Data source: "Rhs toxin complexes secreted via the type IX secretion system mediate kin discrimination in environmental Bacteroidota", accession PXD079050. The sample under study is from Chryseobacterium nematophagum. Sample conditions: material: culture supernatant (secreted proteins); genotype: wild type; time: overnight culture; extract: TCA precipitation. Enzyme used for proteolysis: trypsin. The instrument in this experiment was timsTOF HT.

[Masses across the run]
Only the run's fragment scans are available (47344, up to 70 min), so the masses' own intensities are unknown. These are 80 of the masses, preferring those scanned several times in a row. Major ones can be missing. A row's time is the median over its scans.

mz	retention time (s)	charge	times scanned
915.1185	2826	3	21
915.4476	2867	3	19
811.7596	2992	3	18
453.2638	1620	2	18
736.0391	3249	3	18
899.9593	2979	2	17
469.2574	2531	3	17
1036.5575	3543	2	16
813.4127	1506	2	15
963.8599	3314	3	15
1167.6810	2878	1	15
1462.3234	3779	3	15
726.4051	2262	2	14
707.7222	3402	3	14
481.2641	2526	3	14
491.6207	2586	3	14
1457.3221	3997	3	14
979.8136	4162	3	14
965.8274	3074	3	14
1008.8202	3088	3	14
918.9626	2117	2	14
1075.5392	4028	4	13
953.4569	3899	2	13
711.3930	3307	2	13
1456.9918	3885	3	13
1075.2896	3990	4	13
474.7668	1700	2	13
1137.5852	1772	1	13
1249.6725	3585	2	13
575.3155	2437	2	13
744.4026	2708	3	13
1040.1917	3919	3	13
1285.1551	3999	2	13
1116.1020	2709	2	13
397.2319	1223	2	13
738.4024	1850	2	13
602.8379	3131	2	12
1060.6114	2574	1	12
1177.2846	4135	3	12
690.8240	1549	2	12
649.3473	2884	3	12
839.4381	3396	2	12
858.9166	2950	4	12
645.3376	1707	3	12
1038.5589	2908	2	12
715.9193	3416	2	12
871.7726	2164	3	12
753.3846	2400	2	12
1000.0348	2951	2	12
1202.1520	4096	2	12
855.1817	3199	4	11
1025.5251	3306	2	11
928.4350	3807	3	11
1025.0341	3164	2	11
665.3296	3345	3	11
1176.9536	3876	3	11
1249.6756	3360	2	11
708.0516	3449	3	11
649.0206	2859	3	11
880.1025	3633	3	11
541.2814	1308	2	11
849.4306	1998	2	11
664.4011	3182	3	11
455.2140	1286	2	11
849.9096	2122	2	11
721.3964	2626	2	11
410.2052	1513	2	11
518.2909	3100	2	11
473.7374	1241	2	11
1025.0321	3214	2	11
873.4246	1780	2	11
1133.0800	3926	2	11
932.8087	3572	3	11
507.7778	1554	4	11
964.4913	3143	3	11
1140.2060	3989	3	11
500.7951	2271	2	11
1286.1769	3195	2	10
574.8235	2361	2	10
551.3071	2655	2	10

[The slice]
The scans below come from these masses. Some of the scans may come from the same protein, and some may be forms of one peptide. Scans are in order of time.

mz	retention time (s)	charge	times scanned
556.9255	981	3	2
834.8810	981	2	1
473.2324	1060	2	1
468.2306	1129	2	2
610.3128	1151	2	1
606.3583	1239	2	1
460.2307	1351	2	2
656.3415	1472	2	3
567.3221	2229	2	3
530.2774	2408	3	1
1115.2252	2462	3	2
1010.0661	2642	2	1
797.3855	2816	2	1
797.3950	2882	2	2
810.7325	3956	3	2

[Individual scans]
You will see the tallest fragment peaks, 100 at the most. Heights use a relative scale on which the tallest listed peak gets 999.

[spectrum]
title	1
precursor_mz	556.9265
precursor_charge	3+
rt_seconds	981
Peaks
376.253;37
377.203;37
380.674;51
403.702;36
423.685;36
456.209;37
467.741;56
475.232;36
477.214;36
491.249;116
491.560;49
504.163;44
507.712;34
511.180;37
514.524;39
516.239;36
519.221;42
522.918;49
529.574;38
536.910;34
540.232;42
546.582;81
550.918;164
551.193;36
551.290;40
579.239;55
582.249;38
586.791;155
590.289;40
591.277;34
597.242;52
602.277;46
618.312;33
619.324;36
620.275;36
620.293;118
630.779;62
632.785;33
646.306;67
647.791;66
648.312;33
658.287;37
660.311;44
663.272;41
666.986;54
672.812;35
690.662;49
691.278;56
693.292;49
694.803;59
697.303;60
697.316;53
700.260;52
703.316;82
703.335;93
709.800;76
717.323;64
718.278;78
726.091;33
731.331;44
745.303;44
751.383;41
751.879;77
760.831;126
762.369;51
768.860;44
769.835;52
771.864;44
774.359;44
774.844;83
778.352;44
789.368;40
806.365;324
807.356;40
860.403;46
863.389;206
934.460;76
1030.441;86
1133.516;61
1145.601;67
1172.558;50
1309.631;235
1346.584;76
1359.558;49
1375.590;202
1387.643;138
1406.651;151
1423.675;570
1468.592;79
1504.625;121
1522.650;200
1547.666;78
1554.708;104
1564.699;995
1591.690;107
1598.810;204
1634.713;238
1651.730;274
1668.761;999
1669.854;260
Peaks accounted for:
y3: 377.20
y4: 491.25
y5: 620.29
y6: 806.37
y7: 934.46
y7(2+): 467.74
y9: 1172.56
y9(2+): 586.79
y10: 1309.63
y11: 1423.68
y11(3+): 475.23
y12: 1554.71
b7: 863.39
b11(2+): 697.30
b12: 1522.65
y5-18: 602.28
y10-18(2+): 646.31
y11-17: 1406.65
y11-18(2+): 703.34
y12-18(2+): 768.86
b6-17: 718.28
b7-17(2+): 423.69
b8-18(2+): 516.24
b11-18: 1375.59
b12-18: 1504.63
p-18(3+): 550.92
p: 1668.76
Top candidate: NMNHTHKWENTEK, probability 99%
From: Gfo/Idh/MocA family oxidoreductase (D1632_08420, A0A3M7LC60)

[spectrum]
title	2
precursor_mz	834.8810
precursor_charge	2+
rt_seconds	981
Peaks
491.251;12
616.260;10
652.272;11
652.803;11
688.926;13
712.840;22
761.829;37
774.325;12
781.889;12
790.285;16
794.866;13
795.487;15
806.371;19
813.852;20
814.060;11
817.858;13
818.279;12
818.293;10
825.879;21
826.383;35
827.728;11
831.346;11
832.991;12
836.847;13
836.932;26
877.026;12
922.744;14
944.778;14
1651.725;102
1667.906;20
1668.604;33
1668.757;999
Peaks accounted for:
y4: 491.25
y6: 806.37
b12(2+): 761.83
p-18(2+): 825.88
p-17(2+): 826.38
p: 1668.76
Top candidate: NMNHTHKWENTEK, probability 90%
From: Gfo/Idh/MocA family oxidoreductase (D1632_08420, A0A3M7LC60)

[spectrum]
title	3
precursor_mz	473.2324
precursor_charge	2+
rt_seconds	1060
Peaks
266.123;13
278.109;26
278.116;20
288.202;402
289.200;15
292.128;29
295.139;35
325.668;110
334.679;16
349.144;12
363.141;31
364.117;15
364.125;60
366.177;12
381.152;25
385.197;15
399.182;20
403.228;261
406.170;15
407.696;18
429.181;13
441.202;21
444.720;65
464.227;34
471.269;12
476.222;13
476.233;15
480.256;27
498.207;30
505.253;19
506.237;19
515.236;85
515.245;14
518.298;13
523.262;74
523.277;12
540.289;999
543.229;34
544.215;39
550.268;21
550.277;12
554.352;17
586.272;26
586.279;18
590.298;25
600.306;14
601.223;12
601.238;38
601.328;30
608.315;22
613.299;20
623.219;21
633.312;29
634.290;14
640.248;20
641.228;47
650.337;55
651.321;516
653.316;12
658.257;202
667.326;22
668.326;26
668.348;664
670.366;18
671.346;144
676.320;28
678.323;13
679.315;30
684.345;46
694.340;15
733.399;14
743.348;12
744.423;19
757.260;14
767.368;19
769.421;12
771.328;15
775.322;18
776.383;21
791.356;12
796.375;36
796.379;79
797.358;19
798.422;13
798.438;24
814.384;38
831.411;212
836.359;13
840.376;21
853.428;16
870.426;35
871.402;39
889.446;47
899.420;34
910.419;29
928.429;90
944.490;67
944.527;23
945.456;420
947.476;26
Peaks accounted for:
y2: 288.20
y3: 403.23
y4: 540.29
y5: 668.35
y5(2+): 334.68
y6: 831.41
y7(2+): 444.72
b3: 278.12
b4: 406.17
b5: 543.23
b6: 658.26
y4-17: 523.26
y5-18: 650.34
y5-17: 651.32
y5-18(2+): 325.67
y6-17: 814.38
y6-17(2+): 407.70
y7-18: 870.43
y7-17: 871.40
b6-18: 640.25
b6-17: 641.23
a5: 515.24
p-18(2+): 464.23
p: 945.46
int(QH): 266.12
int(YQ): 292.13
int(HDL): 366.18
int(QHD): 381.15
int(YQHD): 544.22
Top candidate: GGYQHDLR, probability 99%
From: Gfo/Idh/MocA family oxidoreductase (D1632_08420, A0A3M7LC60)

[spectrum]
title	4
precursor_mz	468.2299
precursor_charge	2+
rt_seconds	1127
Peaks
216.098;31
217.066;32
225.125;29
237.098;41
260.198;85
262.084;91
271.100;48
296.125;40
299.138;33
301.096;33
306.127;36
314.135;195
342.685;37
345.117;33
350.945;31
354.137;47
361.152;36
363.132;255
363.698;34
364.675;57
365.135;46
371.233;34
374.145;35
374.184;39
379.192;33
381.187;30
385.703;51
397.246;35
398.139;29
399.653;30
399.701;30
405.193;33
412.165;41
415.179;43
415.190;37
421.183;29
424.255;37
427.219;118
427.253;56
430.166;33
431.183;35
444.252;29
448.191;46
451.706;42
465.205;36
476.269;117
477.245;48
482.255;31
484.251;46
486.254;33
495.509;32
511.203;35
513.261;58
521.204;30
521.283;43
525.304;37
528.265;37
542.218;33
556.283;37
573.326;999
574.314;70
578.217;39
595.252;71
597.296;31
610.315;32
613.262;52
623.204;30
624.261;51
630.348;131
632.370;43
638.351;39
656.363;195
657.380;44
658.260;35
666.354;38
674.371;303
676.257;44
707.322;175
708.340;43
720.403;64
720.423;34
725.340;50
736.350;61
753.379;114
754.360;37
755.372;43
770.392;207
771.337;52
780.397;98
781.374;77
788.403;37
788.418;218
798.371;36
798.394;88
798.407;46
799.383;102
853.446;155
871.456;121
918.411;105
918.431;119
Peaks accounted for:
y2: 260.20
y4: 476.27
y5: 573.33
y6: 674.37
y7: 788.42
b2: 262.08
b3: 363.13
b6: 676.26
y3-18: 371.23
y6-18: 656.36
y7-18: 770.39
y7-18(2+): 385.70
b3-18: 345.12
b6-18: 658.26
b7-64: 725.34
b7-18: 771.34
int(PSE-18): 296.13
int(PSE): 314.14
int(TPSE): 415.18
int(PSEL): 427.22
Top candidate: M[Oxidation]NTPSELK, probability 99%
From: Glycine cleavage system H protein (gcvH, A0A3M7LE55)

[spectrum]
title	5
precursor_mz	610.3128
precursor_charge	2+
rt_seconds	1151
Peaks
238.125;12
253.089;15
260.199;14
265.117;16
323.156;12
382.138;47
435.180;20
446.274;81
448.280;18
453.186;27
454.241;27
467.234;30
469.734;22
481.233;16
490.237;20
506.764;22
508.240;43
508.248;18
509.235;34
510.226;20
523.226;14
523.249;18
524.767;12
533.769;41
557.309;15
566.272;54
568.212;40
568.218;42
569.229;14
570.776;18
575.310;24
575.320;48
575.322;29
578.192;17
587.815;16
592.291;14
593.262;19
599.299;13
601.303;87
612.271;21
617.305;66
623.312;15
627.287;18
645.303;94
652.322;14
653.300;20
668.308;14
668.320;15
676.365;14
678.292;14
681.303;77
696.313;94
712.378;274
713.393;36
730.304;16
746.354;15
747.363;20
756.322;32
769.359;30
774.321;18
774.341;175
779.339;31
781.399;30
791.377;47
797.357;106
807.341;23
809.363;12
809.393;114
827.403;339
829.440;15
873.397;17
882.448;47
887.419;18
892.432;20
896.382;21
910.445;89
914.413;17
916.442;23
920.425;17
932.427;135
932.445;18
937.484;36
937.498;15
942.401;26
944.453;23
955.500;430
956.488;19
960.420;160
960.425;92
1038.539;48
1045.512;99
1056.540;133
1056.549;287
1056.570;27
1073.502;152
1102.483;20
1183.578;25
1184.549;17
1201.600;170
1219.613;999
Peaks accounted for:
y2: 260.20
y3: 446.27
y4: 575.32
y5: 712.38
y6: 827.40
y7: 955.50
y8: 1056.55
b2: 265.12
b4: 508.24
b5: 645.30
b5(2+): 323.16
b6: 774.34
b7: 960.42
b8: 1073.50
y4-18: 557.31
y6-18: 809.39
y7-18: 937.48
y7-17(2+): 469.73
y8-18: 1038.54
b4-18: 490.24
b5-18: 627.29
b6-18: 756.32
b7-18: 942.40
a5: 617.31
a7: 932.43
a8: 1045.51
p-18(2+): 601.30
p: 1219.61
int(DHE): 382.14
int(HEW-18): 435.18
int(HEW): 453.19
int(HEWI): 566.27
int(DHEW): 568.21
Top candidate: YTKDHEWIK, probability 99%
From: Glycine cleavage system H protein (gcvH, A0A3M7LE55)

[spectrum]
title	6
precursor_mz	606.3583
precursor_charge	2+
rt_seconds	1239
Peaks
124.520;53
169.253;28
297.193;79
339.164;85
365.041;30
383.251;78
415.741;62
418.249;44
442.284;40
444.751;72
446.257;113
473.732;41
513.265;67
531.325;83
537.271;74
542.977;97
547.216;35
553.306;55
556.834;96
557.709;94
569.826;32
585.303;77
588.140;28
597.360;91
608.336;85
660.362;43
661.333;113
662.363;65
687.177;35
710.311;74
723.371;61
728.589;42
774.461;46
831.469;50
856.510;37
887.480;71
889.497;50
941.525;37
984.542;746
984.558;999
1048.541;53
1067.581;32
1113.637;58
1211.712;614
Peaks accounted for:
y4: 531.33
y5: 660.36
y7(2+): 415.74
y8: 887.48
y9: 984.54
y10(2+): 556.83
p-18(2+): 597.36
p: 1211.71
Top candidate: VKPGGLELKDR, probability 99%
From: Small ribosomal subunit protein uS5 (rpsE, A0A3M7TBU3)

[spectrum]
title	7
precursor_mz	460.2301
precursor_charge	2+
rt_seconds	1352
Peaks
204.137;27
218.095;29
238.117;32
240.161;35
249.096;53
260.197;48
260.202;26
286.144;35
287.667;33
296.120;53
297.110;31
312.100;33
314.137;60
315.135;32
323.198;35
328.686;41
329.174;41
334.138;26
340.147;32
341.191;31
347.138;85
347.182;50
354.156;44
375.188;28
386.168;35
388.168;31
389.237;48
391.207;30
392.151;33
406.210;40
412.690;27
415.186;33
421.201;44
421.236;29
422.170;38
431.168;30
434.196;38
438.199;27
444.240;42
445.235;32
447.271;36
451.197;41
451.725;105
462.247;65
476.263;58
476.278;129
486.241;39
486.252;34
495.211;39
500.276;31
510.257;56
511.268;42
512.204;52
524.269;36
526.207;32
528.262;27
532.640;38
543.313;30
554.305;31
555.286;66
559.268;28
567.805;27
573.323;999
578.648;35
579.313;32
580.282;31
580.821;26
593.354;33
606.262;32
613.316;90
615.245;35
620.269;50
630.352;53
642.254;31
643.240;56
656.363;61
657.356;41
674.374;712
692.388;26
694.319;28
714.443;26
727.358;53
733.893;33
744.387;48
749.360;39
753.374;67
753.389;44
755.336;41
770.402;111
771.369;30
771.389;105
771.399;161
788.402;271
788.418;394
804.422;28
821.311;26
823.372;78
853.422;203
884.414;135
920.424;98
Compared with scan 4, this peptide measures about 16.00 Da lighter. Recurring here: scan 4's y2, y4, y5, y6 and y7. Moved by the same mass: that scan's b3 to 347.14.
Peaks accounted for:
y2: 260.20
y3: 389.24
y4: 476.28
y5: 573.32
y6: 674.37
y7: 788.42
b3: 347.14
y6-18: 656.36
y6-17: 657.36
y6-18(2+): 328.69
y6-17(2+): 329.17
y7-18: 770.40
y7-17: 771.39
b6-18: 642.25
b6-17: 643.24
b7-18: 755.34
a2: 218.10
p-17(2+): 451.73
int(PSE): 314.14
Top candidate: MNTPSELK, probability 99%
From: Glycine cleavage system H protein (gcvH, A0A3M7LE55)

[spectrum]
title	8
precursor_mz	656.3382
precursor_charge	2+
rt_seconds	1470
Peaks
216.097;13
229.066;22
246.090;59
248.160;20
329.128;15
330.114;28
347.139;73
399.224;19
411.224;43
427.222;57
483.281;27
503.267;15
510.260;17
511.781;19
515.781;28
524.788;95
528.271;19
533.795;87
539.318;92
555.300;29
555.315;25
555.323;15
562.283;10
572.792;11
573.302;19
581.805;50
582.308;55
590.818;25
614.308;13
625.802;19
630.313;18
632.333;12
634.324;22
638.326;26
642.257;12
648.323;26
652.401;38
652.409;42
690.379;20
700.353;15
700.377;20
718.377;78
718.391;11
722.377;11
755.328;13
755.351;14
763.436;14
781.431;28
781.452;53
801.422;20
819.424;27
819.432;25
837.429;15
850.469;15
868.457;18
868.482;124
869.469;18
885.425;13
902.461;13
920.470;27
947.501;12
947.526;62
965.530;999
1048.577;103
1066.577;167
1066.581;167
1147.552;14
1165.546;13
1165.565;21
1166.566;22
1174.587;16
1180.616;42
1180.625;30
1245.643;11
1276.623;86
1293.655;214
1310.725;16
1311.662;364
Compared with scan 7, the neutral mass is about 392.22 Da heavier. The peaks in common include that scan's b3. Moved by the same mass: that scan's y2 to 652.40 (y5 here), y3 to 781.45 (y6 here), y4 to 868.48 (y7 here), y5 to 965.53 (y8 here), y6 to 1066.58 (y9 here).
Peaks accounted for:
y2: 248.16
y3: 411.22
y4: 539.32
y5: 652.40
y6: 781.45
y7: 868.48
y8: 965.53
y9: 1066.58
y9(2+): 533.80
y10: 1180.63
y10(2+): 590.82
b2: 246.09
b3: 347.14
b10: 1165.57
y6-18: 763.44
y7-18: 850.47
y8-18: 947.53
y9-18: 1048.58
y9-18(2+): 524.79
y10-18(2+): 581.81
y10-17(2+): 582.31
b2-17: 229.07
b3-18: 329.13
b3-17: 330.11
b6-18: 642.26
b7-18: 755.35
b10-18: 1147.55
p: 1311.66
int(NT): 216.10
int(PSEL): 427.22
int(PSELK): 555.32
int(PSELKY): 718.38
b10+i: 1166.57
Top candidate: MNTPSELKYTK, probability 99%
From: Glycine cleavage system H protein (gcvH, A0A3M7LE55)

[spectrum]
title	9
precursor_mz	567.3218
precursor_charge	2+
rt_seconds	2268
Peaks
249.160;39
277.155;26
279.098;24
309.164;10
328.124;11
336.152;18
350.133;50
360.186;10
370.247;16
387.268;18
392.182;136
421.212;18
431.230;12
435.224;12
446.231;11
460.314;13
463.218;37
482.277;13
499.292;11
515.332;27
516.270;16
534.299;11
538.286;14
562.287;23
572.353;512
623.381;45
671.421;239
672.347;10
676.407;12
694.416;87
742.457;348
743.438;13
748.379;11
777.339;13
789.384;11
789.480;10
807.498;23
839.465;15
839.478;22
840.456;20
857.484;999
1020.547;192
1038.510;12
Peaks accounted for:
y6: 671.42
y7: 742.46
y8: 857.48
b2: 277.16
b3: 392.18
b4: 463.22
y8-18: 839.47
b8-18: 840.46
a2: 249.16
a4: 435.22
Top candidate: YLDAGIPKEK, probability 55%
From: Glycosyltransferase (D1631_06900, A0A3M7TDK5), if the peptide is right

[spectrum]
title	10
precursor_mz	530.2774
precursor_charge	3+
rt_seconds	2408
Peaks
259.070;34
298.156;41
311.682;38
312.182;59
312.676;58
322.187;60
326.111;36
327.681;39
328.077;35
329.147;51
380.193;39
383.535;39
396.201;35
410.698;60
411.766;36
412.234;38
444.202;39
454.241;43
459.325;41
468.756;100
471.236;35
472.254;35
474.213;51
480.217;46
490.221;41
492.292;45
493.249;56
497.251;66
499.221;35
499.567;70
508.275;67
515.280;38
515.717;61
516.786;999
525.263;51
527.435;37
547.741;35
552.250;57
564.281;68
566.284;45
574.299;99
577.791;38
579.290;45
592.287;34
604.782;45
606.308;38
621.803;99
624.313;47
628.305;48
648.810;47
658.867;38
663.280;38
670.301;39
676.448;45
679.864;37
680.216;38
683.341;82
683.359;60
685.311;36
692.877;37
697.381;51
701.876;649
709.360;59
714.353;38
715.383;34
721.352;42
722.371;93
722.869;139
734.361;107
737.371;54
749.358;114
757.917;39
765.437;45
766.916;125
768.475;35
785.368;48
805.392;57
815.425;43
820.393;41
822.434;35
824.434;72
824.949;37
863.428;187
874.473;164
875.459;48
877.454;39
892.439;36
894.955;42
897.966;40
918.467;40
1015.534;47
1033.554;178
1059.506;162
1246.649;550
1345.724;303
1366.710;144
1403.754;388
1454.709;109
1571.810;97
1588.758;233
Peaks accounted for:
y6: 822.43
y8(2+): 516.79
y9(2+): 574.30
y10: 1246.65
y11: 1345.72
y12(2+): 701.88
y5-17: 734.36
y6-17: 805.39
y7-17: 918.47
y8-17: 1015.53
y8-17(2+): 508.28
y12-18(2+): 692.88
int(AEQ): 329.15
Top candidate: WGVVDPLAEQYRR, probability 99%
From: RHS repeat-associated core domain-containing protein (D1632_05400, A0A3M7LE95)

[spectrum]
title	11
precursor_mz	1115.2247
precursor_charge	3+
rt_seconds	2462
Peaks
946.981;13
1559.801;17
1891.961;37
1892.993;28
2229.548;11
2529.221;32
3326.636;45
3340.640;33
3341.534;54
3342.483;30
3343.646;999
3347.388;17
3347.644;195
Peaks accounted for:
y19: 1891.96
y24: 2529.22
p: 3343.65
Top candidate: LNNTGTTLMQYSQPSFPGTHTAPVTGATPTPR, probability 60%
From: RHS repeat-associated core domain-containing protein (D1632_05400, A0A3M7LE95), if the peptide is right

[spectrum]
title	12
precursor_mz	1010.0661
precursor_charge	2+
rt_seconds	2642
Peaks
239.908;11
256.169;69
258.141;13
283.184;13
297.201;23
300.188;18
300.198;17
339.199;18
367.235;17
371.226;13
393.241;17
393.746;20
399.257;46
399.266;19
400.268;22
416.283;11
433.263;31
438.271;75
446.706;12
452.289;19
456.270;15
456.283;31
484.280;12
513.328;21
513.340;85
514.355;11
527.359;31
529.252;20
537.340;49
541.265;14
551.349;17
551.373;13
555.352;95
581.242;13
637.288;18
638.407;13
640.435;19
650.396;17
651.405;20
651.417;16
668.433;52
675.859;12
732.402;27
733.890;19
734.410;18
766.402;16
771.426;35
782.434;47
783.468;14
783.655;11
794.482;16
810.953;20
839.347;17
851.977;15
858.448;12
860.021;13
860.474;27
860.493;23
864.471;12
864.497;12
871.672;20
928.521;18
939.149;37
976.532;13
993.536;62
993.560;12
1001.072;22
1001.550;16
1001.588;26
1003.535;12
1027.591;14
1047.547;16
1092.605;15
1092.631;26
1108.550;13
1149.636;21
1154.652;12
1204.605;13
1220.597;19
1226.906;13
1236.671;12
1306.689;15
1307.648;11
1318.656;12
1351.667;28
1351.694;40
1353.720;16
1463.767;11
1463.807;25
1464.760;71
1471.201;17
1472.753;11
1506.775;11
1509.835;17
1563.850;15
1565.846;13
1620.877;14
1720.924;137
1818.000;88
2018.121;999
Peaks accounted for: no ion series assigned
Top candidate: no peptide assigned
A peptide near this m/z would explain some peaks: TVVVGVLDSGVQVDHPGLVK (2+, m/z 1009.57): b5 456.28, y5 513.34, b6 555.35, y6 650.40, b7 668.43, y8 864.50, y18 1818.00

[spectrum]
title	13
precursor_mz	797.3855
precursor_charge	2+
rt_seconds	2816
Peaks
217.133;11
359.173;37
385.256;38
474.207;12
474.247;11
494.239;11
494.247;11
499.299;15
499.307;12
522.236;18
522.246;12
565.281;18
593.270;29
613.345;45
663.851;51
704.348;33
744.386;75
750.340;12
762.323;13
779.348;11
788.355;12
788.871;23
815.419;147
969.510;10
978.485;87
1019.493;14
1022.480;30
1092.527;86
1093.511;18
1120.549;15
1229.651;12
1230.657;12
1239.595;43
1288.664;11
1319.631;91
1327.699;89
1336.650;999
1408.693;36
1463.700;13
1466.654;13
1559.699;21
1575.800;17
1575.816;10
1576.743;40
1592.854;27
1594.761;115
Peaks accounted for:
y3: 385.26
y4: 499.30
y5: 613.35
y6: 744.39
y7: 815.42
y8: 978.49
y9: 1092.53
y10: 1239.60
y11: 1336.65
y12(2+): 704.35
b6: 779.35
y11-17: 1319.63
b6-17: 762.32
p-17(2+): 788.87
int(PFN): 359.17
int(PFNY): 522.24
int(PFNYA): 593.27
Top candidate: WAPFNYAMNNPIR, probability 99%
From: RHS repeat-associated core domain-containing protein (D1632_05400, A0A3M7LE95)

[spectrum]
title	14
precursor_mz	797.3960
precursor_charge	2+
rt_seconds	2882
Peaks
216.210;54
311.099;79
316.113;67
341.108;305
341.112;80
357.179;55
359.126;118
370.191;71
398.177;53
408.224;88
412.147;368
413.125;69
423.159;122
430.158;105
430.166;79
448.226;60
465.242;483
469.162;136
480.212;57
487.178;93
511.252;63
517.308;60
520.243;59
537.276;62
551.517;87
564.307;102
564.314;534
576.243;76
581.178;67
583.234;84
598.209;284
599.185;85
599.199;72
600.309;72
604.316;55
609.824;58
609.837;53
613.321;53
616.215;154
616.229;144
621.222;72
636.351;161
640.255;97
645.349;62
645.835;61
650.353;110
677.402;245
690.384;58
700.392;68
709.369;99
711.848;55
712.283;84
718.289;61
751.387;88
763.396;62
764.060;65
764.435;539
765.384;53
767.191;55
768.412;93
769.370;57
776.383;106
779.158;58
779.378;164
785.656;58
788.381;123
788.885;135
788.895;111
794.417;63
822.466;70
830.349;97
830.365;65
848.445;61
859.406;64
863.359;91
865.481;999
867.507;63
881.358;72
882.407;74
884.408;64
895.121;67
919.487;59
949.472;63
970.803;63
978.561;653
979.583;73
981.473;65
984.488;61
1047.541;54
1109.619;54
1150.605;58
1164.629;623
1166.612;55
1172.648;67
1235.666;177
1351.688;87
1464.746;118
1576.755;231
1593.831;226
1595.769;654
Peaks accounted for:
y3: 408.22
y4: 465.24
y5: 564.31
y6: 677.40
y7: 764.44
y8: 865.48
y9: 978.56
y11: 1164.63
y12: 1235.67
y14: 1464.75
b3: 359.13
b4: 430.16
b5: 487.18
b6: 616.22
b8: 830.35
y4-17: 448.23
y8-17: 848.45
y12-17(2+): 609.82
b3-18: 341.11
b4-18: 412.15
b4-17: 413.13
b5-18: 469.16
b6-18: 598.21
b6-17: 599.20
b7-17: 712.28
p-18(2+): 788.38
p-17(2+): 788.89
Top candidate: ENDAGELTSLVGNFK, probability 99%
From: RHS repeat-associated core domain-containing protein (D1632_05400, A0A3M7LE95)

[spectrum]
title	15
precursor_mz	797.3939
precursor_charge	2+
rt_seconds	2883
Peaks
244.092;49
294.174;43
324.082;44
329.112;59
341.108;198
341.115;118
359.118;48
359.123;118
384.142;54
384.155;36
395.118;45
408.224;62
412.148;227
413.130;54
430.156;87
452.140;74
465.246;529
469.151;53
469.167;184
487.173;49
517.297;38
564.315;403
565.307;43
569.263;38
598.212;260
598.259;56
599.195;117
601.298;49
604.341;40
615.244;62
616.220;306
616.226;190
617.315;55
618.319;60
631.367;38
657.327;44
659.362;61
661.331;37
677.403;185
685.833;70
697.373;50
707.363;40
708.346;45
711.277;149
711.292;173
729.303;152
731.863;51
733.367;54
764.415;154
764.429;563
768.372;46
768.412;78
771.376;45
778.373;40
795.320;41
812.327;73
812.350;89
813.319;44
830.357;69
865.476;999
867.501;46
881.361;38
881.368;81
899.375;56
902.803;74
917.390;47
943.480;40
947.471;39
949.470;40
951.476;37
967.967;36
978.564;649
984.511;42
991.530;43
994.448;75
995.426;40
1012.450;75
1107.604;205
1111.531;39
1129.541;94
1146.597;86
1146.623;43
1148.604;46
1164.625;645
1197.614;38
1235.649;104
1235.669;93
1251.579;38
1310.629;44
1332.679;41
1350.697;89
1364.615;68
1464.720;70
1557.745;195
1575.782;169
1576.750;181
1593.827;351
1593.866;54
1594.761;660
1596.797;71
Same precursor as scan 14 and at about the same time. Recurring here: that scan's y5, y6, y7, y8, y9, y11, y12 and y14.
Peaks accounted for:
y3: 408.22
y4: 465.25
y5: 564.32
y6: 677.40
y7: 764.43
y8: 865.48
y9: 978.56
y10: 1107.60
y11: 1164.63
y12: 1235.67
y13: 1350.70
y14: 1464.72
b2: 244.09
b3: 359.12
b4: 430.16
b5: 487.17
b6: 616.22
b7: 729.30
b8: 830.36
b9: 917.39
b11: 1129.54
y11-18: 1146.62
y13-18: 1332.68
b3-18: 341.11
b4-18: 412.15
b4-17: 413.13
b5-18: 469.17
b6-18: 598.21
b6-17: 599.20
b7-18: 711.29
b8-18: 812.35
b8-17: 813.32
b9-18: 899.38
b10-18: 1012.45
b11-18: 1111.53
Top candidate: ENDAGELTSLVGNFK, probability 99%
From: RHS repeat-associated core domain-containing protein (D1632_05400, A0A3M7LE95)

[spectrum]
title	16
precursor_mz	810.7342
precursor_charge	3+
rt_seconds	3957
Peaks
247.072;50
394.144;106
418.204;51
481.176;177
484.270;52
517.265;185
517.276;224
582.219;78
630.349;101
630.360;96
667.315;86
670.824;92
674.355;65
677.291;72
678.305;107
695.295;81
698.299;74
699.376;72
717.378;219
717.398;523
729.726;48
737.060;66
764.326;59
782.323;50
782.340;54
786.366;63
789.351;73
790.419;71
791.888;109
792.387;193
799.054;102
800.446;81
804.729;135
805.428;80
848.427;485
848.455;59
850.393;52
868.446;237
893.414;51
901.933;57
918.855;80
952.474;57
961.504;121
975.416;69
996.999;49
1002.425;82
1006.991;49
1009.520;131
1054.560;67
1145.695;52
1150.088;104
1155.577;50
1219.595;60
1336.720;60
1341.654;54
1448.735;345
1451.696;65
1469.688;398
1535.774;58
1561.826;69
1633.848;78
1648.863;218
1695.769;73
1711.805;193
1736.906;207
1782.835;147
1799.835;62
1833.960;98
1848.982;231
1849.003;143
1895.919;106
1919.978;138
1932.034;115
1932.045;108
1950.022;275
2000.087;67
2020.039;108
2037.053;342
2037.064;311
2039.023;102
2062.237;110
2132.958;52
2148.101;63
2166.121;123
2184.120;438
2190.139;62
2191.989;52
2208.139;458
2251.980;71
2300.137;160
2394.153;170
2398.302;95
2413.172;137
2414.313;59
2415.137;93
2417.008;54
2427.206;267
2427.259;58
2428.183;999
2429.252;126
Peaks accounted for:
y3: 418.20
y4: 517.28
y5: 630.36
y6: 717.40
y7: 848.43
y8: 961.50
y10: 1219.60
y11(2+): 674.36
y12: 1448.74
y13: 1561.83
y14: 1648.86
y15(2+): 868.45
y16: 1848.98
y17: 1950.02
y18: 2037.05
y19: 2184.12
y20(2+): 1150.09
b2: 247.07
b3: 394.14
b4: 481.18
b5: 582.22
b6: 695.30
b7: 782.34
b12(2+): 670.82
b13: 1469.69
b14(2+): 791.89
b18(2+): 1006.99
y6-18: 699.38
y17-18: 1932.03
y18-17: 2020.04
y19-18: 2166.12
b6-18: 677.29
b7-18: 764.33
b13-18: 1451.70
b15-18: 1695.77
b16-18: 1782.84
b17-18: 1895.92
a6: 667.32
p-18(3+): 804.73
b14(2+)+i: 792.39
Top candidate: MDFSTISSLTKEELMSIVNER, probability 99%
From: Uncharacterized protein (D1632_02450, A0A3M7LFF9)

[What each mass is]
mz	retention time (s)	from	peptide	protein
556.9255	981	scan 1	NMNHTHKWENTEK	Gfo/Idh/MocA family oxidoreductase (A0A3M7LC60)
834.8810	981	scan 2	NMNHTHKWENTEK	Gfo/Idh/MocA family oxidoreductase (A0A3M7LC60)
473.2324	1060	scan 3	GGYQHDLR	Gfo/Idh/MocA family oxidoreductase (A0A3M7LC60)
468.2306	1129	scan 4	M[Oxidation]NTPSELK	gcvH
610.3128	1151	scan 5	YTKDHEWIK	gcvH
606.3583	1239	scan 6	VKPGGLELKDR	rpsE
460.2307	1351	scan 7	MNTPSELK	gcvH
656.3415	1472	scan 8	MNTPSELKYTK	gcvH
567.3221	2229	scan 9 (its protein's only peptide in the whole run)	YLDAGIPKEK (uncertain)	Glycosyltransferase (A0A3M7TDK5), if the peptide is right (rests on one peptide)
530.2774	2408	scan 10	WGVVDPLAEQYRR	RHS repeat-associated core domain-containing protein (A0A3M7LE95)
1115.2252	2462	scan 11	LNNTGTTLMQYSQPSFPGTHTAPVTGATPTPR (uncertain)	RHS repeat-associated core domain-containing protein (A0A3M7LE95), if the peptide is right
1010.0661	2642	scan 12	no label	-
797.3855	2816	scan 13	WAPFNYAMNNPIR	RHS repeat-associated core domain-containing protein (A0A3M7LE95)
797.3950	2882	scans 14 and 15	ENDAGELTSLVGNFK	RHS repeat-associated core domain-containing protein (A0A3M7LE95)
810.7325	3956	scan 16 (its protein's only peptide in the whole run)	MDFSTISSLTKEELMSIVNER	Uncharacterized protein (A0A3M7LFF9) (rests on one peptide)

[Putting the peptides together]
- Scans 1, 2 and 3: 2 peptides of Gfo/Idh/MocA family oxidoreductase (D1632_08420, A0A3M7LC60). These scans cover residues 194-201 and 356-368 of its 462 residues.
- Scans 4, 5, 7 and 8: 3 peptides of Glycine cleavage system H protein (gcvH, A0A3M7LE55). These scans cover residues 1-17 of its 125 residues.
- Scans 10, 13, 14 and 15: 3 peptides of RHS repeat-associated core domain-containing protein (D1632_05400, A0A3M7LE95). These scans cover residues 875-900 and 981-995 of its 1138 residues. Scan 11 may belong here too.